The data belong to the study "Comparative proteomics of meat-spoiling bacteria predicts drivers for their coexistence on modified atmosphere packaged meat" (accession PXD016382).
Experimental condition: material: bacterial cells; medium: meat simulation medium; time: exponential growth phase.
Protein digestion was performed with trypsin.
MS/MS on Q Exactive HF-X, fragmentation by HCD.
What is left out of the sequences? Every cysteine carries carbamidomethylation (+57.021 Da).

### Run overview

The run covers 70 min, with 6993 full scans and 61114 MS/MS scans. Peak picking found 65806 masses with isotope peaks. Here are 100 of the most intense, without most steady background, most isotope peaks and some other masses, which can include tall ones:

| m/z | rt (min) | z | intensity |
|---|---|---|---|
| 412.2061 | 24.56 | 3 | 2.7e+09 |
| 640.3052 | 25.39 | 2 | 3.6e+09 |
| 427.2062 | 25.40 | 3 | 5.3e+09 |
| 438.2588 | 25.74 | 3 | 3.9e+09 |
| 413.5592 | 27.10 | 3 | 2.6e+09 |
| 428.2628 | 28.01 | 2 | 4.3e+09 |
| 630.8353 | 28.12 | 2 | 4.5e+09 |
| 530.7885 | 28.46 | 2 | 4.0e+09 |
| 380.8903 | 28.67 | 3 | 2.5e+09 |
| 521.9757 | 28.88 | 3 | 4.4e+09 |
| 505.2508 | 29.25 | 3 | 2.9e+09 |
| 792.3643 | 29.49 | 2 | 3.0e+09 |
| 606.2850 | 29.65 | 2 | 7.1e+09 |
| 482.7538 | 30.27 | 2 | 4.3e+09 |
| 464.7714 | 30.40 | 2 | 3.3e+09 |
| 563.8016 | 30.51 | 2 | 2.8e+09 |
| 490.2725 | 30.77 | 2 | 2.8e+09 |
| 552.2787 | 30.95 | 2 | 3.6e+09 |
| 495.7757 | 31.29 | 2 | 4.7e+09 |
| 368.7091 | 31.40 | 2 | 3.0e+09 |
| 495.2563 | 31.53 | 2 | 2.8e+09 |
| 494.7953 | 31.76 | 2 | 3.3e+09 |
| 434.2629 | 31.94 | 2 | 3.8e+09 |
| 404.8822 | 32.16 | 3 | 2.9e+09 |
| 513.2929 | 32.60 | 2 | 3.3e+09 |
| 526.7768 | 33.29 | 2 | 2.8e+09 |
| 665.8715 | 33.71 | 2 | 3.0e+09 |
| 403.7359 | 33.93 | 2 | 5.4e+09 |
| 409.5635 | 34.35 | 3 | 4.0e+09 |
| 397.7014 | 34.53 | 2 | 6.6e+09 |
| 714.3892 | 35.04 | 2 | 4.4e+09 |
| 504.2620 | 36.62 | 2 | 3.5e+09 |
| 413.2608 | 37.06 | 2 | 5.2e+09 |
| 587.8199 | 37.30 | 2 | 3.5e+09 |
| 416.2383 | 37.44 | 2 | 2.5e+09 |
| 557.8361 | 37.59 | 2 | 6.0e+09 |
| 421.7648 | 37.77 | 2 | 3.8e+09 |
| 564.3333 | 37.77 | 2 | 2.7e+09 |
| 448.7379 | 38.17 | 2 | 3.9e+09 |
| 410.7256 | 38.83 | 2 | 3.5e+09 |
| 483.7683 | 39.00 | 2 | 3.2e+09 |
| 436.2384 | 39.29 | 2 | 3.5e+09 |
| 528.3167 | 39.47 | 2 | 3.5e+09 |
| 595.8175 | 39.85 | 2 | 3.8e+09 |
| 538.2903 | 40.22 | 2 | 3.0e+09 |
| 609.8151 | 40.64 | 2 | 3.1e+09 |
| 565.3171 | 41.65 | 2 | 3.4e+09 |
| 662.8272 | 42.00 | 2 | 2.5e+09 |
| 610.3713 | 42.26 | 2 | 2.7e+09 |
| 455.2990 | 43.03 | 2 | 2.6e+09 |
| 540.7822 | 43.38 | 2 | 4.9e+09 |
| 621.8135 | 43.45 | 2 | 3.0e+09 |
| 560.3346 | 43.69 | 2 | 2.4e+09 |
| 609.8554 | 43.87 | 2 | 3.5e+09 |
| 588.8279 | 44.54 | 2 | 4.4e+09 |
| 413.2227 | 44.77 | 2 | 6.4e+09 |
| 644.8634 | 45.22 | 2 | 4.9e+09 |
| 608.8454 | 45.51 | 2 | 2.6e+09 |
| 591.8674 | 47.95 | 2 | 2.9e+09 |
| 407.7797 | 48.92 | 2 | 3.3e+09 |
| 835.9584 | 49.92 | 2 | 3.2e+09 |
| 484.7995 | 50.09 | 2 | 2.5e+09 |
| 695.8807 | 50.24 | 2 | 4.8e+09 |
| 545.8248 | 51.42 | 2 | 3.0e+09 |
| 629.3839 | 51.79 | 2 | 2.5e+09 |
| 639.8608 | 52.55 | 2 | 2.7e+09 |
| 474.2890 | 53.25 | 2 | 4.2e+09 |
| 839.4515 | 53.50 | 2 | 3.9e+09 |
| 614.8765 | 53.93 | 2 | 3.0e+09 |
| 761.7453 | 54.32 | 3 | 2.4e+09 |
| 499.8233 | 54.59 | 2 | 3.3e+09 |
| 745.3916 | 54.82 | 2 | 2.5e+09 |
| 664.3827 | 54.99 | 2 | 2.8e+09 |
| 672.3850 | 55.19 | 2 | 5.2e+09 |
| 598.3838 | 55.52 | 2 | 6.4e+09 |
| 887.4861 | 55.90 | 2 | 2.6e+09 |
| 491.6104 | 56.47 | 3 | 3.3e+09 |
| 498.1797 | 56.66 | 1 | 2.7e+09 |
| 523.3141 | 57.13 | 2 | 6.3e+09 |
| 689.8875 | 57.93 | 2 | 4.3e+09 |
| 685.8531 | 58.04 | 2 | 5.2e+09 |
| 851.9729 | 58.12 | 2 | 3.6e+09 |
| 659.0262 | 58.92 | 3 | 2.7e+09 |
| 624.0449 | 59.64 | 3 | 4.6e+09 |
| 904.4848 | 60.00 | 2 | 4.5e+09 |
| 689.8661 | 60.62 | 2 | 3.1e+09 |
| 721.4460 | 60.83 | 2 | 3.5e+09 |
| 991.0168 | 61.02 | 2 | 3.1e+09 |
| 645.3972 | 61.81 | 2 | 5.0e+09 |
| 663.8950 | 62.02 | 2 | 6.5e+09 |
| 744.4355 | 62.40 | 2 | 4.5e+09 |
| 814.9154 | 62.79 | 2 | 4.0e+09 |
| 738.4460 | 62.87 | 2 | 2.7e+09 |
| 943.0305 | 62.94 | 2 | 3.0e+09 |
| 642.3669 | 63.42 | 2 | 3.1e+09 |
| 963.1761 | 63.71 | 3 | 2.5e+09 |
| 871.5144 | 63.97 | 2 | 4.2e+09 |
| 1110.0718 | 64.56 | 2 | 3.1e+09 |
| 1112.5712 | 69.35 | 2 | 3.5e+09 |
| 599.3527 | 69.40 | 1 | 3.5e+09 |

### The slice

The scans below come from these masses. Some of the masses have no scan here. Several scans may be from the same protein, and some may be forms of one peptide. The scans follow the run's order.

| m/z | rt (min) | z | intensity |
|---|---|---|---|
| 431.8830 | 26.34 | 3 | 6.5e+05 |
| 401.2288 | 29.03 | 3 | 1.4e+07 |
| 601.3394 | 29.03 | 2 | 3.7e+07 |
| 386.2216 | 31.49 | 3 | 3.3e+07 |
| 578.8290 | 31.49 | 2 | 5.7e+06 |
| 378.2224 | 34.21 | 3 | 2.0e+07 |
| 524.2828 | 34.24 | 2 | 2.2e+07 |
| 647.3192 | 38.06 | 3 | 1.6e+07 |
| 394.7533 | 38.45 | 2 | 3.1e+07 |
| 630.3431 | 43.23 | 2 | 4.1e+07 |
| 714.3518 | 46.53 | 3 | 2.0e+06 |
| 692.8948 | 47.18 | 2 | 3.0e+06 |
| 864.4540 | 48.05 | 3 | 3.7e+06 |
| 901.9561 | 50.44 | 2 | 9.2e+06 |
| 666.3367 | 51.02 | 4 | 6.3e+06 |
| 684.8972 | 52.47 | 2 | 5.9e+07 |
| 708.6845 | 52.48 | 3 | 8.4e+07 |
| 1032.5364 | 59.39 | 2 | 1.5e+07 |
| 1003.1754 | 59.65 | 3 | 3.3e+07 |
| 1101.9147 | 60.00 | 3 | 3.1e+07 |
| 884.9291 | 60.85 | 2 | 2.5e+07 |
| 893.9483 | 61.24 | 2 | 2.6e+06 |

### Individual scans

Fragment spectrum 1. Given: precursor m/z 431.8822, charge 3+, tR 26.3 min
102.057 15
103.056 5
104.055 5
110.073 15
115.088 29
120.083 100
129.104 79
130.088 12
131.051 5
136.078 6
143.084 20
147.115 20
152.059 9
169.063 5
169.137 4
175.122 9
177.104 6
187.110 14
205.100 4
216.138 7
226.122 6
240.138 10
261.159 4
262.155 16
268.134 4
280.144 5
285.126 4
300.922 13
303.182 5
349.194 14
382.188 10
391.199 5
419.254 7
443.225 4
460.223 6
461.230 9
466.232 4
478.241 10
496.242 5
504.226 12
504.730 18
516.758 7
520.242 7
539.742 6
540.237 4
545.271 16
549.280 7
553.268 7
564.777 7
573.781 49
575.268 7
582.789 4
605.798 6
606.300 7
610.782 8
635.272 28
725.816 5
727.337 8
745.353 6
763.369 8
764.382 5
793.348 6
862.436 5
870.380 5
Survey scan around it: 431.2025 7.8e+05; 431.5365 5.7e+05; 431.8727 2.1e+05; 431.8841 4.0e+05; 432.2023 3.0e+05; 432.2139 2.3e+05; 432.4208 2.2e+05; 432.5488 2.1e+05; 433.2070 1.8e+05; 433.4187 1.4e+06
Matches:
1. FGGTS(-18.01)VKDEESR, probability 70%
2. FGGT(-18.01)SVKDEESR, probability 15%
From: Aspartokinase (CKN69_07950, A0A2R7ZZE6)
Fragment ions for the first candidate:
102.057 15 imm E
103.056 5 ?
104.055 5 ?
110.073 15 ?
115.088 29 ?
120.083 100 imm F
129.104 79 ?
130.088 12 ?
131.051 5 ?
136.078 6 ?
143.084 20 ?
147.115 20 ?
152.059 9 ?
169.063 5 ?
169.137 4 ?
175.122 9 y1
177.104 6 a2
187.110 14 ?
205.100 4 b2
216.138 7 ?
226.122 6 ?
240.138 10 ?
261.159 4 ?
262.155 16 y2
268.134 4 ?
280.144 5 ?
285.126 4 internal GGTS(-18.01)
300.922 13 ?
303.182 5 ?
349.194 14 ?
382.188 10 y6^2
391.199 5 y3
419.254 7 ?
443.225 4 ?
460.223 6 ?
461.230 9 ?
466.232 4 y8^2
478.241 10 ?
496.242 5 ?
504.226 12 ?
504.730 18 ?
516.758 7 y9^2
520.242 7 y4
539.742 6 ?
540.237 4 ?
545.271 16 y10^2
549.280 7 ?
553.268 7 ?
564.777 7 y11-H2O^2
573.781 49 y11^2
575.268 7 ?
582.789 4 ?
605.798 6 ?
606.300 7 ?
610.782 8 ?
635.272 28 y5
725.816 5 ?
727.337 8 ?
745.353 6 y6-H2O
763.369 8 y6
764.382 5 ?
793.348 6 ?
862.436 5 y7
870.380 5 ?

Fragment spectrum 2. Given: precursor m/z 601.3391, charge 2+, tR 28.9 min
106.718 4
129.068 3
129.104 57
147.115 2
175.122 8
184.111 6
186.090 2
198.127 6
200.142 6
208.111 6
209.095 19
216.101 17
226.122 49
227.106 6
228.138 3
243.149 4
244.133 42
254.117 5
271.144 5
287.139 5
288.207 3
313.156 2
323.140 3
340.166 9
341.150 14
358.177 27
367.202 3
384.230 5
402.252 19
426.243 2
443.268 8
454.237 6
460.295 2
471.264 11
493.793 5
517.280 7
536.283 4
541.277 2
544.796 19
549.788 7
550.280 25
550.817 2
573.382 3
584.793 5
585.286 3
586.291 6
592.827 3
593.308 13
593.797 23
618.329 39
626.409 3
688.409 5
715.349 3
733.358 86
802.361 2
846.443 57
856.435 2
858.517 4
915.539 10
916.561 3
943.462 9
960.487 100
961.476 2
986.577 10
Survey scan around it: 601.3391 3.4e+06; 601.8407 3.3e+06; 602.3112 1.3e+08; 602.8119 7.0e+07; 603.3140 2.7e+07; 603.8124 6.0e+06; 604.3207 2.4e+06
Matches:
1. TNAGGIDLANKK, probability 90%
From: DUF4097 domain-containing protein (CKN69_02185, A0A7Z8D0L7)
Fragment ions:
106.718 4 ?
129.068 3 ?
129.104 57 y1-H2O
147.115 2 y1
175.122 8 ?
184.111 6 ?
186.090 2 ?
198.127 6 ?
200.142 6 ?
208.111 6 ?
209.095 19 ?
216.101 17 b2
226.122 49 ?
227.106 6 ?
228.138 3 ?
243.149 4 ?
244.133 42 ?
254.117 5 ?
271.144 5 ?
287.139 5 b3
288.207 3 ?
313.156 2 ?
323.140 3 ?
340.166 9 ?
341.150 14 ?
358.177 27 ?
367.202 3 ?
384.230 5 ?
402.252 19 ?
426.243 2 ?
443.268 8 y4-NH3
454.237 6 ?
460.295 2 y4
471.264 11 ?
493.793 5 y10^2
517.280 7 ?
536.283 4 ?
541.277 2 ?
544.796 19 ?
549.788 7 ?
550.280 25 ?
550.817 2 y11^2
573.382 3 y5
584.793 5 ?
585.286 3 ?
586.291 6 ?
592.827 3 precursor-NH3^2
593.308 13 ?
593.797 23 ?
618.329 39 ?
626.409 3 ?
688.409 5 y6
715.349 3 ?
733.358 86 ?
802.361 2 ?
846.443 57 ?
856.435 2 ?
858.517 4 y8
915.539 10 y9
916.561 3 ?
943.462 9 ?
960.487 100 ?
961.476 2 ?
986.577 10 y10
Further peaks fit a co-eluting peptide: DKNIDTDNLR (2+), giving y1 175.122, b2 244.133, y2 288.207, b3 358.177, y3 402.252, b4 471.264, y4 517.280, b5 586.291, y5 618.329, y6 733.358, y7 846.443, y8 960.487

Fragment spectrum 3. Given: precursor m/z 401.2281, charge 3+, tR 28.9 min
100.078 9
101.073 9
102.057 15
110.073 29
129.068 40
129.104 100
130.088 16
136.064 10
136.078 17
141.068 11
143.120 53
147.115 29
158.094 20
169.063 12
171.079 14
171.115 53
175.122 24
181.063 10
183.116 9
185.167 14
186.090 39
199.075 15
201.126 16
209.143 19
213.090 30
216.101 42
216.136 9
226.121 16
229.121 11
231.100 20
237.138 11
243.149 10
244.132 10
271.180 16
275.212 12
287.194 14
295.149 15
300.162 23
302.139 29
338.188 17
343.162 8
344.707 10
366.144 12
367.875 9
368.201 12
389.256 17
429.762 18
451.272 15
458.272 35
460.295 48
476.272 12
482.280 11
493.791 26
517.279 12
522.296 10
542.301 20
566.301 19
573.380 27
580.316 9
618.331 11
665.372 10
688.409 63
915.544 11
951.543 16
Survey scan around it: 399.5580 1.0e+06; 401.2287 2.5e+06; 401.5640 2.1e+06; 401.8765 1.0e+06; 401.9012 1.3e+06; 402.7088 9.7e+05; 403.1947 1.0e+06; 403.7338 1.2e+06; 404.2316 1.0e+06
The same neutral mass as scan 2, at another charge and at about the same time. Shared peaks include that scan's b2, y1, y4, y5, y6, y9 and y10^2.
Matches:
1. TNAGGIDLANKK, probability 99%
From: DUF4097 domain-containing protein (CKN69_02185, A0A7Z8D0L7)
Fragment ions:
100.078 9 ?
101.073 9 ?
102.057 15 ?
110.073 29 ?
129.068 40 ?
129.104 100 y1-H2O
130.088 16 y1-NH3
136.064 10 ?
136.078 17 ?
141.068 11 ?
143.120 53 ?
147.115 29 y1
158.094 20 ?
169.063 12 ?
171.079 14 ?
171.115 53 ?
175.122 24 ?
181.063 10 ?
183.116 9 ?
185.167 14 ?
186.090 39 internal AGG
199.075 15 b2-NH3
201.126 16 ?
209.143 19 ?
213.090 30 ?
216.101 42 b2
216.136 9 ?
226.121 16 ?
229.121 11 ?
231.100 20 ?
237.138 11 ?
243.149 10 ?
244.132 10 ?
271.180 16 ?
275.212 12 y2
287.194 14 y5^2
295.149 15 ?
300.162 23 internal DLA
302.139 29 ?
338.188 17 ?
343.162 8 ?
344.707 10 y6^2
366.144 12 ?
367.875 9 ?
368.201 12 ?
389.256 17 y3
429.762 18 y8^2
451.272 15 ?
458.272 35 y9^2
460.295 48 y4
476.272 12 ?
482.280 11 ?
493.791 26 y10^2
517.279 12 ?
522.296 10 ?
542.301 20 y11-NH3^2
566.301 19 ?
573.380 27 y5
580.316 9 ?
618.331 11 ?
665.372 10 ?
688.409 63 y6
915.544 11 y9
951.543 16 ?

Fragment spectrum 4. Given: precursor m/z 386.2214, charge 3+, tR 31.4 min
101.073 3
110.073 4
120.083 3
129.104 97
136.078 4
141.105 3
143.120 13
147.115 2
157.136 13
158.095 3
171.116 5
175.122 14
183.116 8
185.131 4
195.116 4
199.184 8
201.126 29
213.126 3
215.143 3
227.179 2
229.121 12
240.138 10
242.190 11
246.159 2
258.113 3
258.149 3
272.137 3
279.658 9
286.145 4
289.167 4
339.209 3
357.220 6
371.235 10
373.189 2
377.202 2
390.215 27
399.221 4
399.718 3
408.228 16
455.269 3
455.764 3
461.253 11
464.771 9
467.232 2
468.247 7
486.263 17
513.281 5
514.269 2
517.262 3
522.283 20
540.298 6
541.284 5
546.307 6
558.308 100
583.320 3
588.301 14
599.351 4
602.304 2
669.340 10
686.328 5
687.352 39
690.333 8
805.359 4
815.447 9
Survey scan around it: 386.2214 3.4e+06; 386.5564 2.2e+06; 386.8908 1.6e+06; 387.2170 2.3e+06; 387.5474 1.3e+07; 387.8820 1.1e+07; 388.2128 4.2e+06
Matches:
1. IDLKEPATNR, probability 99%
From: DUF4097 domain-containing protein (CKN69_02185, A0A7Z8D0L7)
Fragment ions:
101.073 3 ?
110.073 4 ?
120.083 3 ?
129.104 97 ?
136.078 4 ?
141.105 3 ?
143.120 13 ?
147.115 2 ?
157.136 13 ?
158.095 3 y1-NH3
171.116 5 ?
175.122 14 y1
183.116 8 ?
185.131 4 ?
195.116 4 ?
199.184 8 ?
201.126 29 a2
213.126 3 ?
215.143 3 ?
227.179 2 ?
229.121 12 b2
240.138 10 internal KE-H2O
242.190 11 internal LK
246.159 2 ?
258.113 3 ?
258.149 3 internal KE
272.137 3 y2-NH3
279.658 9 y5^2
286.145 4 ?
289.167 4 y2
339.209 3 ?
357.220 6 internal DLK
371.235 10 internal LKE
373.189 2 y3-NH3
377.202 2 ?
390.215 27 y3
399.221 4 y7-H2O^2
399.718 3 y7-NH3^2
408.228 16 y7^2
455.269 3 ?
455.764 3 y8-H2O^2
461.253 11 y4
464.771 9 y8^2
467.232 2 ?
468.247 7 ?
486.263 17 internal DLKE
513.281 5 y9-H2O^2
514.269 2 ?
517.262 3 ?
522.283 20 y9^2
540.298 6 y5-H2O
541.284 5 y5-NH3
546.307 6 ?
558.308 100 y5
583.320 3 ?
588.301 14 ?
599.351 4 b5
602.304 2 ?
669.340 10 y6-H2O
686.328 5 ?
687.352 39 y6
690.333 8 ?
805.359 4 ?
815.447 9 y7

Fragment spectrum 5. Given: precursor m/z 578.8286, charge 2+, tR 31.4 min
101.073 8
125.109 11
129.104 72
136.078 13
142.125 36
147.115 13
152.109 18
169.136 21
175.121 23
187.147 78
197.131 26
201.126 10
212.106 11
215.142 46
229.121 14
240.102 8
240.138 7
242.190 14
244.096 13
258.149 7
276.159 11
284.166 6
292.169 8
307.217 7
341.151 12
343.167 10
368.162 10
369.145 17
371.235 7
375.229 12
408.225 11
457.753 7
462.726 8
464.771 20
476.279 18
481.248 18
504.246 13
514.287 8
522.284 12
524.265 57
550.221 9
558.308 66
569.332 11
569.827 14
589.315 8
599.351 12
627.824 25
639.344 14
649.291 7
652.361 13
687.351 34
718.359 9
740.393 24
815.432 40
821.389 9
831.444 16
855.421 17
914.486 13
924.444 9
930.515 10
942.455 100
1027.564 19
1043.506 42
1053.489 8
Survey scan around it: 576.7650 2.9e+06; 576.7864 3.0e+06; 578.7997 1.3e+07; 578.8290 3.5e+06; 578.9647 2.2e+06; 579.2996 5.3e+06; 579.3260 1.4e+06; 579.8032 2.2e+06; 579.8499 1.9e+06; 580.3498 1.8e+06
The same neutral mass as scan 4, at another charge and at about the same time. Shared peaks include that scan's b2, b5, y1, y5, y6, y7^2, y8^2 and y9^2.
Matches:
1. IDLKEPATNR, probability 99%
From: DUF4097 domain-containing protein (CKN69_02185, A0A7Z8D0L7)
Fragment ions:
101.073 8 ?
125.109 11 ?
129.104 72 ?
136.078 13 ?
142.125 36 ?
147.115 13 ?
152.109 18 ?
169.136 21 ?
175.121 23 y1
187.147 78 ?
197.131 26 ?
201.126 10 a2
212.106 11 ?
215.142 46 ?
229.121 14 b2
240.102 8 ?
240.138 7 ?
242.190 14 ?
244.096 13 ?
258.149 7 ?
276.159 11 ?
284.166 6 ?
292.169 8 ?
307.217 7 ?
341.151 12 ?
343.167 10 ?
368.162 10 ?
369.145 17 ?
371.235 7 ?
375.229 12 ?
408.225 11 y7^2
457.753 7 ?
462.726 8 ?
464.771 20 y8^2
476.279 18 ?
481.248 18 ?
504.246 13 ?
514.287 8 ?
522.284 12 y9^2
524.265 57 ?
550.221 9 ?
558.308 66 y5
569.332 11 ?
569.827 14 precursor-H2O^2
589.315 8 ?
599.351 12 b5
627.824 25 ?
639.344 14 ?
649.291 7 ?
652.361 13 ?
687.351 34 y6
718.359 9 ?
740.393 24 ?
815.432 40 ?
821.389 9 ?
831.444 16 ?
855.421 17 ?
914.486 13 ?
924.444 9 ?
930.515 10 ?
942.455 100 ?
1027.564 19 ?
1043.506 42 ?
1053.489 8 ?

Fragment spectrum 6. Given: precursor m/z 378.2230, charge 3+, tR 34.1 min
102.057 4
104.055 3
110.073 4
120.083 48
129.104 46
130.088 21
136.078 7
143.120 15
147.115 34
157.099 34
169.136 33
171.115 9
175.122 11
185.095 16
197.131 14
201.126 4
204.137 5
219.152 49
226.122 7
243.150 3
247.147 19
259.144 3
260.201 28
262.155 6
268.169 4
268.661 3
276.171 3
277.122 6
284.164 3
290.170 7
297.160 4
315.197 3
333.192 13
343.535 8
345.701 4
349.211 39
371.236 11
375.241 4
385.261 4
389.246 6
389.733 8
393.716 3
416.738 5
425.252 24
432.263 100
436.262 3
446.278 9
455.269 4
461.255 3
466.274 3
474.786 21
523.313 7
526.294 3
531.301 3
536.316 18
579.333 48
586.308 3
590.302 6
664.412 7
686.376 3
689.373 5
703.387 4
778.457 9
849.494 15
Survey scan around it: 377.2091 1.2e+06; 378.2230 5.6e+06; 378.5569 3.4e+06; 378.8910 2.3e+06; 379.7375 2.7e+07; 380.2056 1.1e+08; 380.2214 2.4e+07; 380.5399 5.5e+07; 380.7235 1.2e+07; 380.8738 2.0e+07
Matches:
1. SPVANKFEIK, probability 99%
From: DUF4097 domain-containing protein (CKN69_02185, A0A7Z8D0L7)
Fragment ions:
102.057 4 imm E
104.055 3 ?
110.073 4 ?
120.083 48 imm F
129.104 46 y1-H2O
130.088 21 y1-NH3
136.078 7 ?
143.120 15 internal VA-CO
147.115 34 y1
157.099 34 a2
169.136 33 internal PV-CO
171.115 9 internal VA
175.122 11 ?
185.095 16 b2
197.131 14 internal PV
201.126 4 ?
204.137 5 ?
219.152 49 ?
226.122 7 ?
243.150 3 internal NK
247.147 19 ?
259.144 3 ?
260.201 28 y2
262.155 6 ?
268.169 4 internal PVA
268.661 3 y4^2
276.171 3 ?
277.122 6 internal FE
284.164 3 b3
290.170 7 b6-H2O^2
297.160 4 ?
315.197 3 ?
333.192 13 ?
343.535 8 ?
345.701 4 ?
349.211 39 y9^3
371.236 11 y3-H2O
375.241 4 ?
385.261 4 ?
389.246 6 y3
389.733 8 y6^2
393.716 3 ?
416.738 5 y7-NH3^2
425.252 24 y7^2
432.263 100 ?
436.262 3 ?
446.278 9 ?
455.269 4 ?
461.255 3 internal ANKF
466.274 3 y8-NH3^2
474.786 21 y8^2
523.313 7 y9^2
526.294 3 ?
531.301 3 ?
536.316 18 y4
579.333 48 b6-H2O
586.308 3 ?
590.302 6 ?
664.412 7 y5
686.376 3 ?
689.373 5 ?
703.387 4 ?
778.457 9 y6
849.494 15 y7

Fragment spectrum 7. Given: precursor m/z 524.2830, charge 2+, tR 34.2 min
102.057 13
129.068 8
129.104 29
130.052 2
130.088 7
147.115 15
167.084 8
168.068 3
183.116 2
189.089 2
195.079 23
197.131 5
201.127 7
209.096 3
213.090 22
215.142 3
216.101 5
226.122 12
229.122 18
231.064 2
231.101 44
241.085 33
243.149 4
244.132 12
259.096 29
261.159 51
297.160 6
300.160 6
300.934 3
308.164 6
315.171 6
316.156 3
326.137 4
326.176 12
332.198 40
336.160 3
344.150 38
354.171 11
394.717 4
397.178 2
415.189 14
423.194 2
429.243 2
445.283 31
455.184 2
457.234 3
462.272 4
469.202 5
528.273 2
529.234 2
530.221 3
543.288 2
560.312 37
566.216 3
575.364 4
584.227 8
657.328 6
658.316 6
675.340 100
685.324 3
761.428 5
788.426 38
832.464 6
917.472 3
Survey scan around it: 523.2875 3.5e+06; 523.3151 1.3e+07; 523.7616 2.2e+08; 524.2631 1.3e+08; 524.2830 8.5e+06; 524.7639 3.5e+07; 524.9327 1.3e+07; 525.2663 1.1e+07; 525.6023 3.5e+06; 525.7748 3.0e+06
Matches:
1. TNAGEISLSR, probability 70%
From: DUF4097 domain-containing protein (CKN69_02185, A0A7Z8D0L7), if the peptide is right
Fragment ions:
102.057 13 imm E
129.068 8 ?
129.104 29 ?
130.052 2 ?
130.088 7 ?
147.115 15 ?
167.084 8 ?
168.068 3 ?
183.116 2 ?
189.089 2 ?
195.079 23 ?
197.131 5 ?
201.127 7 ?
209.096 3 ?
213.090 22 ?
215.142 3 ?
216.101 5 b2
226.122 12 ?
229.122 18 ?
231.064 2 ?
231.101 44 ?
241.085 33 ?
243.149 4 ?
244.132 12 ?
259.096 29 ?
261.159 51 ?
297.160 6 ?
300.160 6 ?
300.934 3 ?
308.164 6 ?
315.171 6 ?
316.156 3 ?
326.137 4 ?
326.176 12 ?
332.198 40 ?
336.160 3 ?
344.150 38 ?
354.171 11 ?
394.717 4 ?
397.178 2 ?
415.189 14 ?
423.194 2 ?
429.243 2 ?
445.283 31 ?
455.184 2 ?
457.234 3 ?
462.272 4 y4
469.202 5 ?
528.273 2 ?
529.234 2 ?
530.221 3 ?
543.288 2 ?
560.312 37 ?
566.216 3 ?
575.364 4 y5
584.227 8 ?
657.328 6 ?
658.316 6 ?
675.340 100 ?
685.324 3 ?
761.428 5 y7
788.426 38 ?
832.464 6 y8
917.472 3 ?
Further peaks fit a co-eluting peptide: EEIDDLANK (2+), giving y1 147.115, b2 259.096, y2 261.159, y3 332.198, y4 445.283, y5 560.312, y6 675.340, y7 788.426, y8 917.472

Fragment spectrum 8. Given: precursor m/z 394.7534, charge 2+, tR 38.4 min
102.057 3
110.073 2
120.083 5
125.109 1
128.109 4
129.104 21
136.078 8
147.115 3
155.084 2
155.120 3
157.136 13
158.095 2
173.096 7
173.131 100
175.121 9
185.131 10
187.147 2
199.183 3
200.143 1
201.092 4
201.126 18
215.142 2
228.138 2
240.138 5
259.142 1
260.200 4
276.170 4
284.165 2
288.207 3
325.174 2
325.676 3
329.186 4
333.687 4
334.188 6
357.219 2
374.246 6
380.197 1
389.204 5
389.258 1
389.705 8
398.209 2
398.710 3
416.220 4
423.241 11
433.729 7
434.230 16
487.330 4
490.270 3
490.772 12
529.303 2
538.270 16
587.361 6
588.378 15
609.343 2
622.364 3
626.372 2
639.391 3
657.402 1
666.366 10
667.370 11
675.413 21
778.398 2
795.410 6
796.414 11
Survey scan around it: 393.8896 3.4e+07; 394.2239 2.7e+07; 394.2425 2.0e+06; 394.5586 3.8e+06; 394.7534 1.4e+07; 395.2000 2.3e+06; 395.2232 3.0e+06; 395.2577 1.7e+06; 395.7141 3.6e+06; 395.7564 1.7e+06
Matches:
1. LSTLNLK, probability 99%
From: DUF4097 domain-containing protein (CKN69_02185, A0A7Z8D0L7)
Fragment ions:
102.057 3 ?
110.073 2 ?
120.083 5 ?
125.109 1 ?
128.109 4 ?
129.104 21 y1-H2O
136.078 8 ?
147.115 3 y1
155.084 2 ?
155.120 3 ?
157.136 13 ?
158.095 2 ?
173.096 7 ?
173.131 100 a2
175.121 9 ?
185.131 10 ?
187.147 2 ?
199.183 3 ?
200.143 1 ?
201.092 4 ?
201.126 18 b2
215.142 2 ?
228.138 2 ?
240.138 5 ?
259.142 1 ?
260.200 4 y2
276.170 4 ?
284.165 2 b3-H2O
288.207 3 ?
325.174 2 ?
325.676 3 ?
329.186 4 internal TLN
333.687 4 ?
334.188 6 ?
357.219 2 y3-NH3
374.246 6 y3
380.197 1 ?
389.204 5 ?
389.258 1 ?
389.705 8 ?
398.209 2 ?
398.710 3 ?
416.220 4 internal STLN
423.241 11 ?
433.729 7 ?
434.230 16 ?
487.330 4 y4
490.270 3 ?
490.772 12 ?
529.303 2 b5
538.270 16 ?
587.361 6 ?
588.378 15 y5
609.343 2 ?
622.364 3 ?
626.372 2 ?
639.391 3 ?
657.402 1 y6-H2O
666.366 10 ?
667.370 11 ?
675.413 21 y6
778.398 2 ?
795.410 6 ?
796.414 11 ?
Further peaks fit a co-eluting peptide: SLLAEKDFTR (3+), giving y1 175.121, y2 276.170, y3 423.241, y4 538.270, y5 666.366, y6 795.410

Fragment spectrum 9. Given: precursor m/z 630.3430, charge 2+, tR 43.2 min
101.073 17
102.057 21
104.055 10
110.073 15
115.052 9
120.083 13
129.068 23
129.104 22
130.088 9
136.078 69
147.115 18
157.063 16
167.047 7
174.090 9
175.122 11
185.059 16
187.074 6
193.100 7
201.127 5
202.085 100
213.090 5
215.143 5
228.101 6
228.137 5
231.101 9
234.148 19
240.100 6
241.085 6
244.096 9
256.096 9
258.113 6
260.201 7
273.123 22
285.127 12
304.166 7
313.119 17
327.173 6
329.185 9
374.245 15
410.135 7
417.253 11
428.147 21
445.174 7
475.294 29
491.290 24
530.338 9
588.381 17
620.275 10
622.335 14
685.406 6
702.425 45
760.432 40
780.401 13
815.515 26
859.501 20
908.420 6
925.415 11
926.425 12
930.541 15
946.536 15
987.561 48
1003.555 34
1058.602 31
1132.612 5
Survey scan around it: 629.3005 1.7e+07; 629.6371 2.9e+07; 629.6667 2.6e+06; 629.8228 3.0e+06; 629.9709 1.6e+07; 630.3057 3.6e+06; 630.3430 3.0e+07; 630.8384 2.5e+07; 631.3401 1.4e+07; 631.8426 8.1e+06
Matches:
1. SNAGDINLTNLK, probability 99%
From: DUF4097 domain-containing protein (CKN69_02185, A0A7Z8D0L7)
Fragment ions:
101.073 17 internal AG-CO
102.057 21 ?
104.055 10 ?
110.073 15 ?
115.052 9 ?
120.083 13 ?
129.068 23 internal AG
129.104 22 y1-H2O
130.088 9 y1-NH3
136.078 69 ?
147.115 18 y1
157.063 16 ?
167.047 7 ?
174.090 9 a2
175.122 11 ?
185.059 16 b2-NH3
187.074 6 ?
193.100 7 ?
201.127 5 ?
202.085 100 b2
213.090 5 ?
215.143 5 internal LT
228.101 6 ?
228.137 5 internal IN
231.101 9 ?
234.148 19 ?
240.100 6 ?
241.085 6 ?
244.096 9 internal AGD
256.096 9 b3-NH3
258.113 6 ?
260.201 7 y2
273.123 22 b3
285.127 12 ?
304.166 7 ?
313.119 17 b4-NH3
327.173 6 ?
329.185 9 internal NLT
374.245 15 y3
410.135 7 ?
417.253 11 ?
428.147 21 b5-NH3
445.174 7 b5
475.294 29 y4
491.290 24 ?
530.338 9 ?
588.381 17 y5
620.275 10 ?
622.335 14 ?
685.406 6 ?
702.425 45 y6
760.432 40 ?
780.401 13 ?
815.515 26 y7
859.501 20 ?
908.420 6 ?
925.415 11 ?
926.425 12 ?
930.541 15 y8
946.536 15 ?
987.561 48 y9
1003.555 34 ?
1058.602 31 y10
1132.612 5 ?

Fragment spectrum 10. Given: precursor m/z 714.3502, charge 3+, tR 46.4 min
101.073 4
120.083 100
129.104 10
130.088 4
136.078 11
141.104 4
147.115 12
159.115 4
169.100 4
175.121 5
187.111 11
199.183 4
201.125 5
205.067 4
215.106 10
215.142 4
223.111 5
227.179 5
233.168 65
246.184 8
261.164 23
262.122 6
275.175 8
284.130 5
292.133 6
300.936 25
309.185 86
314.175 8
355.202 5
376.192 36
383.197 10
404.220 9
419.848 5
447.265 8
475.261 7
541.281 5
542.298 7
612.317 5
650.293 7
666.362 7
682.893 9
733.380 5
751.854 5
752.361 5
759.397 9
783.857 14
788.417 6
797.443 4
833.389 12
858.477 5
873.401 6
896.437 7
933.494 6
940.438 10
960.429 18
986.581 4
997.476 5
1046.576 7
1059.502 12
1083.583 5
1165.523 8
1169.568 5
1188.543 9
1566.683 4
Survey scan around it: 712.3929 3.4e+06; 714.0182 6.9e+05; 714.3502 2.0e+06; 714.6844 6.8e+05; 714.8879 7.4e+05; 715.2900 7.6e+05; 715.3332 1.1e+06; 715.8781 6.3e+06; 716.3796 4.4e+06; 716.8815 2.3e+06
Matches:
1. FLDVVSYQEVSNM(+15.99)AHEGAK picked at isotope +1, probability 99%
From: Aspartokinase (CKN69_07950, A0A2R7ZZE6)
Fragment ions:
101.073 4 imm Q
120.083 100 imm F
129.104 10 y1-H2O
130.088 4 y1-NH3
136.078 11 imm Y
141.104 4 ?
147.115 12 y1
159.115 4 internal VS-CO
169.100 4 internal VS-H2O
175.121 5 ?
187.111 11 internal VS
199.183 4 ?
201.125 5 y2-NH3
205.067 4 ?
215.106 10 internal DV
215.142 4 ?
223.111 5 ?
227.179 5 ?
233.168 65 a2
246.184 8 ?
261.164 23 b2
262.122 6 ?
275.175 8 y3
284.130 5 ?
292.133 6 internal YQ
300.936 25 ?
309.185 86 ?
314.175 8 internal DVV
355.202 5 ?
376.192 36 b3
383.197 10 ?
404.220 9 y4
419.848 5 ?
447.265 8 a4
475.261 7 b4
541.281 5 y5
542.298 7 ?
612.317 5 y6
650.293 7 y12-NH3^2
666.362 7 ?
682.893 9 ?
733.380 5 ?
751.854 5 y14-CH4SO^2
752.361 5 y14-CH4SO^2 iso1
759.397 9 ?
783.857 14 y14^2
788.417 6 ?
797.443 4 ?
833.389 12 y15^2
858.477 5 ?
873.401 6 y8
896.437 7 y9-CH4SO
933.494 6 ?
940.438 10 y17^2
960.429 18 y9
986.581 4 ?
997.476 5 b18^2
1046.576 7 ?
1059.502 12 y10
1083.583 5 ?
1165.523 8 ?
1169.568 5 ?
1188.543 9 y11
1566.683 4 ?

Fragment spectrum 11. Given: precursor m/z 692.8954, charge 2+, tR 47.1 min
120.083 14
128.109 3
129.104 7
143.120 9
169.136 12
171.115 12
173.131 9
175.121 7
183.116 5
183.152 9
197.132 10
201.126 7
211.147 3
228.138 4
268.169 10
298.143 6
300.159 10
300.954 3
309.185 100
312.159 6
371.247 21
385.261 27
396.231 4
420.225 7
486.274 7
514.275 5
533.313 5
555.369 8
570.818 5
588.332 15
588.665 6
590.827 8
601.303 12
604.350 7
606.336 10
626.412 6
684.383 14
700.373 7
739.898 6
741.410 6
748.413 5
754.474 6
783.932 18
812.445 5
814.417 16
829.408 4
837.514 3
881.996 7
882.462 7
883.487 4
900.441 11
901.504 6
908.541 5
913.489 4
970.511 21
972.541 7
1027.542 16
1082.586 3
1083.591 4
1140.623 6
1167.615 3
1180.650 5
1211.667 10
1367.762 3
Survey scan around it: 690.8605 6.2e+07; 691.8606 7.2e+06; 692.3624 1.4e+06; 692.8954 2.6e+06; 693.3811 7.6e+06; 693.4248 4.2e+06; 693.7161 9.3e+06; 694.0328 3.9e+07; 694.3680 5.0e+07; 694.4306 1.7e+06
Matches:
1. AVELAM(+15.99)QAGIPLR, probability 99%
From: Aspartokinase (CKN69_07950, A0A2R7ZZE6)
Fragment ions:
120.083 14 ?
128.109 3 ?
129.104 7 ?
143.120 9 a2
169.136 12 ?
171.115 12 b2
173.131 9 ?
175.121 7 y1
183.116 5 ?
183.152 9 ?
197.132 10 ?
201.126 7 ?
211.147 3 ?
228.138 4 ?
268.169 10 ?
298.143 6 ?
300.159 10 b3
300.954 3 ?
309.185 100 ?
312.159 6 ?
371.247 21 ?
385.261 27 y3
396.231 4 ?
420.225 7 ?
486.274 7 ?
514.275 5 ?
533.313 5 ?
555.369 8 y5
570.818 5 ?
588.332 15 ?
588.665 6 ?
590.827 8 ?
601.303 12 ?
604.350 7 ?
606.336 10 ?
626.412 6 y6
684.383 14 precursor-NH3^2
700.373 7 ?
739.898 6 ?
741.410 6 ?
748.413 5 ?
754.474 6 y7
783.932 18 ?
812.445 5 ?
814.417 16 ?
829.408 4 ?
837.514 3 ?
881.996 7 ?
882.462 7 ?
883.487 4 ?
900.441 11 ?
901.504 6 y8
908.541 5 y9-CH4SO
913.489 4 ?
970.511 21 ?
972.541 7 y9
1027.542 16 ?
1082.586 3 ?
1083.591 4 ?
1140.623 6 ?
1167.615 3 ?
1180.650 5 ?
1211.667 10 ?
1367.762 3 ?

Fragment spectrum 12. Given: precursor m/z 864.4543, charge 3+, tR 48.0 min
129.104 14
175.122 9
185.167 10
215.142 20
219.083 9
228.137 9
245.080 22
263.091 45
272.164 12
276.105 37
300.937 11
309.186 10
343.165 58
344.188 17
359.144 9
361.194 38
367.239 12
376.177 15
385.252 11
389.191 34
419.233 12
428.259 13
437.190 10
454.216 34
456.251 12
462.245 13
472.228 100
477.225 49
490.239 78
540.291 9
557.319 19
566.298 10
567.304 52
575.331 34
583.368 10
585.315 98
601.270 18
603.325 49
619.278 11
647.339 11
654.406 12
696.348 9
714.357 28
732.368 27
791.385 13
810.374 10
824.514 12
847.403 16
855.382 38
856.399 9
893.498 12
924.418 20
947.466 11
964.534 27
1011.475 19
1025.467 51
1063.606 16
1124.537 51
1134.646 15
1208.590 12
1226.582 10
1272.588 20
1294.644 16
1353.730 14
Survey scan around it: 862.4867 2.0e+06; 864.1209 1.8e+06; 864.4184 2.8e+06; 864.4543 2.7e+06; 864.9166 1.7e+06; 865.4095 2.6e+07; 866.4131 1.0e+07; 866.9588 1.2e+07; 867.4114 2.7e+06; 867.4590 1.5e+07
Matches:
1. KNGVLAAGLTGQDAGIVTNDEFSNAK picked at isotope +1, probability 90%
From: Aspartokinase (CKN69_07950, A0A2R7ZZE6)
Fragment ions:
129.104 14 y1-H2O
175.122 9 ?
185.167 10 ?
215.142 20 ?
219.083 9 ?
228.137 9 ?
245.080 22 ?
263.091 45 ?
272.164 12 ?
276.105 37 ?
300.937 11 ?
309.186 10 ?
343.165 58 ?
344.188 17 ?
359.144 9 ?
361.194 38 ?
367.239 12 ?
376.177 15 ?
385.252 11 ?
389.191 34 ?
419.233 12 y4
428.259 13 ?
437.190 10 ?
454.216 34 ?
456.251 12 ?
462.245 13 ?
472.228 100 ?
477.225 49 ?
490.239 78 ?
540.291 9 ?
557.319 19 ?
566.298 10 y5
567.304 52 y5 iso1
575.331 34 ?
583.368 10 b6
585.315 98 ?
601.270 18 ?
603.325 49 ?
619.278 11 ?
647.339 11 ?
654.406 12 b7
696.348 9 ?
714.357 28 ?
732.368 27 ?
791.385 13 ?
810.374 10 y7
824.514 12 b9
847.403 16 ?
855.382 38 ?
856.399 9 ?
893.498 12 ?
924.418 20 y8
947.466 11 ?
964.534 27 ?
1011.475 19 ?
1025.467 51 y9
1063.606 16 ?
1124.537 51 y10
1134.646 15 ?
1208.590 12 ?
1226.582 10 ?
1272.588 20 ?
1294.644 16 y12
1353.730 14 b15

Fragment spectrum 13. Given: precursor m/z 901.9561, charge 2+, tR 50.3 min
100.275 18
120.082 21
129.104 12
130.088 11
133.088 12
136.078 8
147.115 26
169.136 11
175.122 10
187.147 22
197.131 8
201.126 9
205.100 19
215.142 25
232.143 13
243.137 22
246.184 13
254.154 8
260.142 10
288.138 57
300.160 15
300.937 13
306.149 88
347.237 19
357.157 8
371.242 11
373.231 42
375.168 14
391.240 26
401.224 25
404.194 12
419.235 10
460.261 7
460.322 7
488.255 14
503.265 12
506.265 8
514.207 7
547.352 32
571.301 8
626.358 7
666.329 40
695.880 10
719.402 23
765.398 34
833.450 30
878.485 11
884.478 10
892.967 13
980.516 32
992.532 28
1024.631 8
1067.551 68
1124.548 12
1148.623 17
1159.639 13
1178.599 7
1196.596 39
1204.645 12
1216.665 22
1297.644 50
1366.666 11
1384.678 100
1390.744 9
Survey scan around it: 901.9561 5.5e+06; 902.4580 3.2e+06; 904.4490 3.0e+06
Matches:
1. FGTISTESFNGDSLTVK, probability 99%
From: DUF4097 domain-containing protein (CKN69_02185, A0A7Z8D0L7)
Fragment ions:
100.275 18 ?
120.082 21 imm F
129.104 12 y1-H2O
130.088 11 y1-NH3
133.088 12 ?
136.078 8 ?
147.115 26 y1
169.136 11 ?
175.122 10 ?
187.147 22 internal TI-CO
197.131 8 internal TI-H2O
201.126 9 internal IS
205.100 19 b2
215.142 25 internal TI
232.143 13 ?
243.137 22 ?
246.184 13 y2
254.154 8 ?
260.142 10 ?
288.138 57 b3-H2O
300.160 15 ?
300.937 13 ?
306.149 88 b3
347.237 19 y3
357.157 8 ?
371.242 11 ?
373.231 42 ?
375.168 14 ?
391.240 26 a4
401.224 25 b4-H2O
404.194 12 ?
419.235 10 b4
460.261 7 ?
460.322 7 y4
488.255 14 b5-H2O
503.265 12 ?
506.265 8 b5
514.207 7 ?
547.352 32 y5
571.301 8 ?
626.358 7 ?
666.329 40 ?
695.880 10 ?
719.402 23 y7
765.398 34 ?
833.450 30 y8
878.485 11 ?
884.478 10 ?
892.967 13 ?
980.516 32 y9
992.532 28 ?
1024.631 8 ?
1067.551 68 y10
1124.548 12 ?
1148.623 17 ?
1159.639 13 ?
1178.599 7 ?
1196.596 39 y11
1204.645 12 ?
1216.665 22 ?
1297.644 50 y12
1366.666 11 y13-H2O
1384.678 100 y13
1390.744 9 ?

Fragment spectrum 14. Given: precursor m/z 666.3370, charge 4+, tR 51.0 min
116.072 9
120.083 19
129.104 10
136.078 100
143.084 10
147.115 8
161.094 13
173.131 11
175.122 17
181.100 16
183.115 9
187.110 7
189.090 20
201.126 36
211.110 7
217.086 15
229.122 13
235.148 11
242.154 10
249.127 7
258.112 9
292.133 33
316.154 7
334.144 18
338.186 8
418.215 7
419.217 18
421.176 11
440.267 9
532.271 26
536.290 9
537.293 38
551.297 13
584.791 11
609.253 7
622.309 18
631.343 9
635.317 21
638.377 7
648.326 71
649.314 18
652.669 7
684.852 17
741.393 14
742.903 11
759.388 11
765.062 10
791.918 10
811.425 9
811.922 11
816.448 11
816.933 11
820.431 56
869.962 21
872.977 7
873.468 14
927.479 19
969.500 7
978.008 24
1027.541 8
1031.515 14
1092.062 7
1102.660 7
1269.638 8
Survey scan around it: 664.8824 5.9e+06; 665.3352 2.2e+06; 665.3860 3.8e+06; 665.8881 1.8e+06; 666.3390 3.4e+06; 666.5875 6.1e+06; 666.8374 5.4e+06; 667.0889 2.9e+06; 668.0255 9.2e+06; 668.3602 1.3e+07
Matches:
1. STYQEVTDVGTLVTHSANQVGHYR, probability 99%
From: Aspartokinase (CKN69_07950, A0A2R7ZZE6)
Fragment ions:
116.072 9 ?
120.083 19 ?
129.104 10 ?
136.078 100 imm Y
143.084 10 ?
147.115 8 ?
161.094 13 a2
173.131 11 internal VT-CO
175.122 17 y1
181.100 16 ?
183.115 9 internal VT-H2O
187.110 7 ?
189.090 20 b2
201.126 36 internal VT
211.110 7 internal EV-H2O
217.086 15 internal TD
229.122 13 internal EV
235.148 11 ?
242.154 10 ?
249.127 7 ?
258.112 9 internal QE
292.133 33 internal YQ
316.154 7 internal VTD
334.144 18 b3-H2O
338.186 8 y2
418.215 7 ?
419.217 18 ?
421.176 11 internal YQE
440.267 9 ?
532.271 26 y4
536.290 9 ?
537.293 38 ?
551.297 13 ?
584.791 11 y10^2
609.253 7 ?
622.309 18 ?
631.343 9 y5
635.317 21 y11^2
638.377 7 ?
648.326 71 ?
649.314 18 ?
652.669 7 ?
684.852 17 y12^2
741.393 14 y13^2
742.903 11 ?
759.388 11 ?
765.062 10 ?
791.918 10 y14^2
811.425 9 y15-H2O^2
811.922 11 y15-NH3^2
816.448 11 ?
816.933 11 ?
820.431 56 y15^2
869.962 21 y16^2
872.977 7 ?
873.468 14 ?
927.479 19 y17^2
969.500 7 y18-NH3^2
978.008 24 y18^2
1027.541 8 y19^2
1031.515 14 y9
1092.062 7 y20^2
1102.660 7 ?
1269.638 8 y11

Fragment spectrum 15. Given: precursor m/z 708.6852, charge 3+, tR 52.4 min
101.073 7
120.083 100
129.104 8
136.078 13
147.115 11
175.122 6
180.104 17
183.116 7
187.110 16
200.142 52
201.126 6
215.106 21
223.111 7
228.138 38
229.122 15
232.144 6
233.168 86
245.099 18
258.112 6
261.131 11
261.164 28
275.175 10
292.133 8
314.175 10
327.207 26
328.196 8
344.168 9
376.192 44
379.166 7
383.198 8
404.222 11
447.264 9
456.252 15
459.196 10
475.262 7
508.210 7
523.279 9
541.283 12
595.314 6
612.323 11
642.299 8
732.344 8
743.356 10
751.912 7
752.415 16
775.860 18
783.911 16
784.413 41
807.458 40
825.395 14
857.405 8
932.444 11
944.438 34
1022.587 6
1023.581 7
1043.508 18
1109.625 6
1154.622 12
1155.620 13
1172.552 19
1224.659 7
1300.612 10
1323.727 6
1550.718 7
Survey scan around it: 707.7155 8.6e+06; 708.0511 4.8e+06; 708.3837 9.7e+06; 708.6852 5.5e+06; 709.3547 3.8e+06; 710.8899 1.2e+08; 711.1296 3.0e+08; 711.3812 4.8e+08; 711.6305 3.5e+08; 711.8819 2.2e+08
Matches:
1. FLDVVSYQEVSNMAHEGAK, probability 99%
From: Aspartokinase (CKN69_07950, A0A2R7ZZE6)
Fragment ions:
101.073 7 imm Q
120.083 100 imm F
129.104 8 y1-H2O
136.078 13 imm Y
147.115 11 y1
175.122 6 ?
180.104 17 ?
183.116 7 ?
187.110 16 internal VS
200.142 52 y2-H2O
201.126 6 y2-NH3
215.106 21 internal DV
223.111 7 ?
228.138 38 ?
229.122 15 internal LD
232.144 6 ?
233.168 86 a2
245.099 18 ?
258.112 6 internal QE
261.131 11 ?
261.164 28 b2
275.175 10 y3
292.133 8 internal YQ
314.175 10 internal DVV
327.207 26 ?
328.196 8 ?
344.168 9 ?
376.192 44 b3
379.166 7 internal SYQ
383.198 8 ?
404.222 11 y4
447.264 9 a4
456.252 15 ?
459.196 10 ?
475.262 7 b4
508.210 7 internal SYQE
523.279 9 ?
541.283 12 y5
595.314 6 ?
612.323 11 y6
642.299 8 y12-NH3^2
732.344 8 y13^2
743.356 10 y7
751.912 7 ?
752.415 16 ?
775.860 18 y14^2
783.911 16 ?
784.413 41 ?
807.458 40 ?
825.395 14 y15^2
857.405 8 y8
932.444 11 y17^2
944.438 34 y9
1022.587 6 ?
1023.581 7 ?
1043.508 18 y10
1109.625 6 ?
1154.622 12 ?
1155.620 13 ?
1172.552 19 y11
1224.659 7 ?
1300.612 10 y12
1323.727 6 ?
1550.718 7 y14

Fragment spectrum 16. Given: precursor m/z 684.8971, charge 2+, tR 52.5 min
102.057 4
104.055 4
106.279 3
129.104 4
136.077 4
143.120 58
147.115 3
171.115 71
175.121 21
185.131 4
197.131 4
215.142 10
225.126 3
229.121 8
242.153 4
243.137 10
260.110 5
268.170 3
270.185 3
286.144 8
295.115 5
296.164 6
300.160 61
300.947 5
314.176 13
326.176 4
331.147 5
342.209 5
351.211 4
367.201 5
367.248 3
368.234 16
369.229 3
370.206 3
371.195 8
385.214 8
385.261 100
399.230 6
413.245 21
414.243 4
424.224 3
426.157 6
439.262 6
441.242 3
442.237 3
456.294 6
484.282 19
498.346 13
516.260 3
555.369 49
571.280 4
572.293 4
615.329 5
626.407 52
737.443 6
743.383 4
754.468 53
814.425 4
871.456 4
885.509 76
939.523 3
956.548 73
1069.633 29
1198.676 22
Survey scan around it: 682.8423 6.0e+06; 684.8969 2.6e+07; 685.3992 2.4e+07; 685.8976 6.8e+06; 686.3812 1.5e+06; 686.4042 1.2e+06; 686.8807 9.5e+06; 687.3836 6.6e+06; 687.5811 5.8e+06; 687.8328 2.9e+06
Compared with scan 11, this peptide measures about 16.00 Da lighter. The peaks in common include that scan's b2, b3, y1, y3, y5, y6 and y7. Moved by the same mass: that scan's y8 to 885.509, y9 to 956.548.
Matches:
1. AVELAMQAGIPLR, probability 99%
From: Aspartokinase (CKN69_07950, A0A2R7ZZE6)
Fragment ions:
102.057 4 imm E
104.055 4 imm M
106.279 3 ?
129.104 4 ?
136.077 4 ?
143.120 58 a2
147.115 3 ?
171.115 71 b2
175.121 21 y1
185.131 4 internal LA
197.131 4 ?
215.142 10 internal EL-CO
225.126 3 internal EL-H2O
229.121 8 internal VE
242.153 4 internal AGI
243.137 10 internal EL
260.110 5 internal MQ
268.170 3 internal GIP
270.185 3 ?
286.144 8 ?
295.115 5 ?
296.164 6 internal ELA-H2O
300.160 61 b3
300.947 5 ?
314.176 13 internal ELA
326.176 4 ?
331.147 5 internal AMQ
342.209 5 internal VEL
351.211 4 ?
367.201 5 ?
367.248 3 y3-H2O
368.234 16 y3-NH3
369.229 3 ?
370.206 3 ?
371.195 8 ?
385.214 8 ?
385.261 100 y3
399.230 6 ?
413.245 21 b4
414.243 4 ?
424.224 3 ?
426.157 6 ?
439.262 6 ?
441.242 3 ?
442.237 3 ?
456.294 6 ?
484.282 19 b5
498.346 13 y4
516.260 3 ?
555.369 49 y5
571.280 4 ?
572.293 4 ?
615.329 5 b6
626.407 52 y6
737.443 6 y7-NH3
743.383 4 b7
754.468 53 y7
814.425 4 b8
871.456 4 ?
885.509 76 y8
939.523 3 y9-NH3
956.548 73 y9
1069.633 29 y10
1198.676 22 y11

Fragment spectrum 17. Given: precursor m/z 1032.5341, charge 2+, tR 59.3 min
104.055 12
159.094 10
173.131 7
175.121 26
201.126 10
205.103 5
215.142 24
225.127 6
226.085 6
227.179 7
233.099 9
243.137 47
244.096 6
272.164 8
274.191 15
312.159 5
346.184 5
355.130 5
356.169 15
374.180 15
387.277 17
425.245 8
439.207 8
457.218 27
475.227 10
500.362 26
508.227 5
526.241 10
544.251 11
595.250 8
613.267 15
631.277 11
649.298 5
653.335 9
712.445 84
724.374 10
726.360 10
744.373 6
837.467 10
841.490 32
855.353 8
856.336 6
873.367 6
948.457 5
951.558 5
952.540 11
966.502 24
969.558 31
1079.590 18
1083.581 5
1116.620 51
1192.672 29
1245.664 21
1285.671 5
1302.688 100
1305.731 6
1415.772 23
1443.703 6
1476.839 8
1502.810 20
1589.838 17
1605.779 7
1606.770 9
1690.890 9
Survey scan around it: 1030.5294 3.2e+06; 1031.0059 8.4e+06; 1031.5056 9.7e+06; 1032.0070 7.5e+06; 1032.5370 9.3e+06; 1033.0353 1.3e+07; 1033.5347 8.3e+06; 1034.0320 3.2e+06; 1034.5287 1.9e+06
Matches:
1. ELMTSSLGEFQEPDLLVR, probability 99%
From: Isoprenyl transferase (CKN69_09430, A0A2R7ZZR4)
Fragment ions:
104.055 12 imm M
159.094 10 ?
173.131 7 internal SL-CO
175.121 26 y1
201.126 10 internal SL
205.103 5 internal MT-CO
215.142 24 a2
225.127 6 b2-H2O
226.085 6 ?
227.179 7 internal LL
233.099 9 internal MT
243.137 47 b2
244.096 6 ?
272.164 8 ?
274.191 15 y2
312.159 5 ?
346.184 5 a3
355.130 5 ?
356.169 15 b3-H2O
374.180 15 b3
387.277 17 y3
425.245 8 ?
439.207 8 ?
457.218 27 b4-H2O
475.227 10 b4
500.362 26 y4
508.227 5 ?
526.241 10 ?
544.251 11 b5-H2O
595.250 8 ?
613.267 15 ?
631.277 11 ?
649.298 5 b6
653.335 9 ?
712.445 84 y6
724.374 10 ?
726.360 10 ?
744.373 6 b7-H2O
837.467 10 ?
841.490 32 y7
855.353 8 ?
856.336 6 ?
873.367 6 ?
948.457 5 ?
951.558 5 ?
952.540 11 ?
966.502 24 ?
969.558 31 y8
1079.590 18 ?
1083.581 5 ?
1116.620 51 y9
1192.672 29 ?
1245.664 21 y10
1285.671 5 y11-NH3
1302.688 100 y11
1305.731 6 ?
1415.772 23 y12
1443.703 6 ?
1476.839 8 ?
1502.810 20 y13
1589.838 17 y14
1605.779 7 ?
1606.770 9 ?
1690.890 9 y15
Further peaks fit a co-eluting peptide: ENESEGNILIELANQTYK (2+), giving b2 244.096, y5 653.335, y6 724.374, b8 873.367, y8 966.502, y9 1079.590, y10 1192.672

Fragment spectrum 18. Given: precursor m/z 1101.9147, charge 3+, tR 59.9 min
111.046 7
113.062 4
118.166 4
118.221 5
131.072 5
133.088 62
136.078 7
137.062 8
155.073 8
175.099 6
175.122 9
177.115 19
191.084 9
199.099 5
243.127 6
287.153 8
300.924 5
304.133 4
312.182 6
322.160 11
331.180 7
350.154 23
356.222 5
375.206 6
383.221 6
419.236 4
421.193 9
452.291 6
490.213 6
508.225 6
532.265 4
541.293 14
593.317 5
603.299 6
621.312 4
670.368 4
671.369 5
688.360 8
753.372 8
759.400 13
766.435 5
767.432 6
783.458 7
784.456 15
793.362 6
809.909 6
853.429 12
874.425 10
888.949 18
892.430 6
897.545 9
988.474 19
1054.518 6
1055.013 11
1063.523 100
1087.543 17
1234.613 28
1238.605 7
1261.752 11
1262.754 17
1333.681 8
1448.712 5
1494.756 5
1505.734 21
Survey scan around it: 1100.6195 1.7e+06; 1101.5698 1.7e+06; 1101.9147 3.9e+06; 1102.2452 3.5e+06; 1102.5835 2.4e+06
Matches: no peptide assigned

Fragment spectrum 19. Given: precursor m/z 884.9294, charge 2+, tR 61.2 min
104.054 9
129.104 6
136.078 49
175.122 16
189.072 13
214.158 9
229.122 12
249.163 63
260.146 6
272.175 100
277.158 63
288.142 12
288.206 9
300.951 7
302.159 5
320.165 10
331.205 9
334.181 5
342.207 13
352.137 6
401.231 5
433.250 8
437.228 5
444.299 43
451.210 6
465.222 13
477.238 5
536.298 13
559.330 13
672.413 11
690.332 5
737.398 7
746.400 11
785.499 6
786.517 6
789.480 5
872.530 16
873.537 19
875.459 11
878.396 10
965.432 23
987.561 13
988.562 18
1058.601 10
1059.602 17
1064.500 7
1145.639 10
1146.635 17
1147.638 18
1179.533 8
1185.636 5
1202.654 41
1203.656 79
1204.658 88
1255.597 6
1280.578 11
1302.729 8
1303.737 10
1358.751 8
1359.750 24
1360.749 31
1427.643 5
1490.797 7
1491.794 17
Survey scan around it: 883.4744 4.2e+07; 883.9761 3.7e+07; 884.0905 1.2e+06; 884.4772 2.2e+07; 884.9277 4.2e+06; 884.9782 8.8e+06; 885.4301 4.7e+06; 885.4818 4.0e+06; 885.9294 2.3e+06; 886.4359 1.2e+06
Matches:
1. IDIFTDVSGMMTADPR, probability 99%
From: Aspartokinase (CKN69_07950, A0A2R7ZZE6)
Fragment ions:
104.054 9 imm M
129.104 6 ?
136.078 49 ?
175.122 16 y1
189.072 13 ?
214.158 9 ?
229.122 12 b2
249.163 63 ?
260.146 6 ?
272.175 100 y2
277.158 63 ?
288.142 12 ?
288.206 9 ?
300.951 7 ?
302.159 5 ?
320.165 10 ?
331.205 9 ?
334.181 5 ?
342.207 13 b3
352.137 6 ?
401.231 5 ?
433.250 8 ?
437.228 5 ?
444.299 43 ?
451.210 6 ?
465.222 13 ?
477.238 5 ?
536.298 13 ?
559.330 13 ?
672.413 11 ?
690.332 5 y6
737.398 7 ?
746.400 11 ?
785.499 6 ?
786.517 6 ?
789.480 5 ?
872.530 16 ?
873.537 19 ?
875.459 11 ?
878.396 10 y8
965.432 23 y9
987.561 13 ?
988.562 18 ?
1058.601 10 ?
1059.602 17 ?
1064.500 7 y10
1145.639 10 ?
1146.635 17 ?
1147.638 18 ?
1179.533 8 y11
1185.636 5 ?
1202.654 41 ?
1203.656 79 ?
1204.658 88 ?
1255.597 6 ?
1280.578 11 y12
1302.729 8 ?
1303.737 10 ?
1358.751 8 ?
1359.750 24 ?
1360.749 31 ?
1427.643 5 y13
1490.797 7 ?
1491.794 17 ?
Further peaks fit a co-eluting peptide: YLMGVGSADSLIDGVIR (2+), giving b2 277.158, y2 288.206, y4 444.299, b4 465.222, y5 559.330, y6 672.413, y7 785.499, y8 872.530, y9 987.561, y10 1058.601, y11 1145.639, y12 1202.654, y14 1358.751

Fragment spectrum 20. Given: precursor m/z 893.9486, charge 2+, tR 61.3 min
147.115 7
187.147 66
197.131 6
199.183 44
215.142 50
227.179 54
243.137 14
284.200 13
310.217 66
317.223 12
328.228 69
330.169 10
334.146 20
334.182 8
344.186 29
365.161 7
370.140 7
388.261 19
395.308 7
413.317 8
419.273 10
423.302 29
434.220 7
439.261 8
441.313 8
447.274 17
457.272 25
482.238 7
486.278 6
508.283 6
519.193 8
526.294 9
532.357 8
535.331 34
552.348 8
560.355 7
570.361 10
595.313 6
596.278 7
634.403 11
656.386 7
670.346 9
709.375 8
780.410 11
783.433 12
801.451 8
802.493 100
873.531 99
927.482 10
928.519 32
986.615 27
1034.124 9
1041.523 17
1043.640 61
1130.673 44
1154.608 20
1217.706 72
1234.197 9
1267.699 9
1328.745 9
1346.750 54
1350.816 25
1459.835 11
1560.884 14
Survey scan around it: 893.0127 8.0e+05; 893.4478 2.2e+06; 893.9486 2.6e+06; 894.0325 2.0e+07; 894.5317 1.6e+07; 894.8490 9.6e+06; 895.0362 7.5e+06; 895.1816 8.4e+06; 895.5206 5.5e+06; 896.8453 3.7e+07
Matches:
1. DNTGMILNFALNYGSR picked at isotope +1, probability 90%
From: Isoprenyl transferase (CKN69_09430, A0A2R7ZZR4)
Fragment ions:
147.115 7 ?
187.147 66 ?
197.131 6 ?
199.183 44 ?
215.142 50 ?
227.179 54 ?
243.137 14 ?
284.200 13 ?
310.217 66 ?
317.223 12 ?
328.228 69 ?
330.169 10 ?
334.146 20 ?
334.182 8 ?
344.186 29 ?
365.161 7 ?
370.140 7 b4-H2O
388.261 19 ?
395.308 7 ?
413.317 8 ?
419.273 10 ?
423.302 29 ?
434.220 7 ?
439.261 8 ?
441.313 8 ?
447.274 17 ?
457.272 25 ?
482.238 7 y4
486.278 6 ?
508.283 6 ?
519.193 8 b5
526.294 9 ?
532.357 8 ?
535.331 34 ?
552.348 8 ?
560.355 7 ?
570.361 10 ?
595.313 6 ?
596.278 7 ?
634.403 11 ?
656.386 7 ?
670.346 9 ?
709.375 8 y6
780.410 11 y7
783.433 12 ?
801.451 8 ?
802.493 100 ?
873.531 99 ?
927.482 10 y8
928.519 32 ?
986.615 27 ?
1034.124 9 ?
1041.523 17 y9
1043.640 61 ?
1130.673 44 ?
1154.608 20 y10
1217.706 72 ?
1234.197 9 ?
1267.699 9 y11
1328.745 9 ?
1346.750 54 ?
1350.816 25 ?
1459.835 11 ?
1560.884 14 ?

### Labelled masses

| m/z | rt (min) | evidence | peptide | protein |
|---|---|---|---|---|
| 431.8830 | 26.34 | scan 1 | FGGTS(-18.01)VKDEESR (site uncertain) | Aspartokinase (A0A2R7ZZE6) |
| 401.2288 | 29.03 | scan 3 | TNAGGIDLANKK | DUF4097 domain-containing protein (A0A7Z8D0L7) |
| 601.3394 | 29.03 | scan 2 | TNAGGIDLANKK | DUF4097 domain-containing protein (A0A7Z8D0L7) |
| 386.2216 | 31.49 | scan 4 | IDLKEPATNR | DUF4097 domain-containing protein (A0A7Z8D0L7) |
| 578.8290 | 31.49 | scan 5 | IDLKEPATNR | DUF4097 domain-containing protein (A0A7Z8D0L7) |
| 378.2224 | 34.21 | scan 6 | SPVANKFEIK | DUF4097 domain-containing protein (A0A7Z8D0L7) |
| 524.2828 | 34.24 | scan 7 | TNAGEISLSR (uncertain) | DUF4097 domain-containing protein (A0A7Z8D0L7), if the peptide is right |
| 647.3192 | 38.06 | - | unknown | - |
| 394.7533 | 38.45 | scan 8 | LSTLNLK | DUF4097 domain-containing protein (A0A7Z8D0L7) |
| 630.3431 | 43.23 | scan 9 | SNAGDINLTNLK | DUF4097 domain-containing protein (A0A7Z8D0L7) |
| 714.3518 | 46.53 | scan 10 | FLDVVSYQEVSNM(+15.99)AHEGAK picked at isotope +1 | Aspartokinase (A0A2R7ZZE6) |
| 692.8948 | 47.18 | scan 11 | AVELAM(+15.99)QAGIPLR | Aspartokinase (A0A2R7ZZE6) |
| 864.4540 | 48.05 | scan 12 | KNGVLAAGLTGQDAGIVTNDEFSNAK picked at isotope +1 | Aspartokinase (A0A2R7ZZE6) |
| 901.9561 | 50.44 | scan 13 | FGTISTESFNGDSLTVK | DUF4097 domain-containing protein (A0A7Z8D0L7) |
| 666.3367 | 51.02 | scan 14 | STYQEVTDVGTLVTHSANQVGHYR | Aspartokinase (A0A2R7ZZE6) |
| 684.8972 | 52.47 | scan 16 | AVELAMQAGIPLR | Aspartokinase (A0A2R7ZZE6) |
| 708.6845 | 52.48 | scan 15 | FLDVVSYQEVSNMAHEGAK | Aspartokinase (A0A2R7ZZE6) |
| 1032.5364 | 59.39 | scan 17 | ELMTSSLGEFQEPDLLVR | Isoprenyl transferase (A0A2R7ZZR4) |
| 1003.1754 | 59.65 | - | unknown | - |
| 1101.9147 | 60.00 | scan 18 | unknown | - |
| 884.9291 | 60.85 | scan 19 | IDIFTDVSGMMTADPR | Aspartokinase (A0A2R7ZZE6) |
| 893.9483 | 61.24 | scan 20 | DNTGMILNFALNYGSR picked at isotope +1 | Isoprenyl transferase (A0A2R7ZZR4) |

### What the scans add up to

- Scans 1, 10, 11, 12, 14, 15, 16 and 19: 6 peptides of Aspartokinase (CKN69_07950, A0A2R7ZZE6). These scans cover residues 8-19, 92-117, 174-189, 196-214, 220-232 and 235-258 of its 396 residues.
- Scans 2, 3, 4, 5, 6, 8, 9 and 13: 6 peptides of DUF4097 domain-containing protein (CKN69_02185, A0A7Z8D0L7). These scans cover residues 48-54, 92-101, 111-120, 151-179 and 243-254 of its 355 residues. Scan 7 may belong here too.
- Scans 17 and 20: 2 peptides of Isoprenyl transferase (CKN69_09430, A0A2R7ZZR4). These scans cover residues 142-157 and 189-206 of its 258 residues.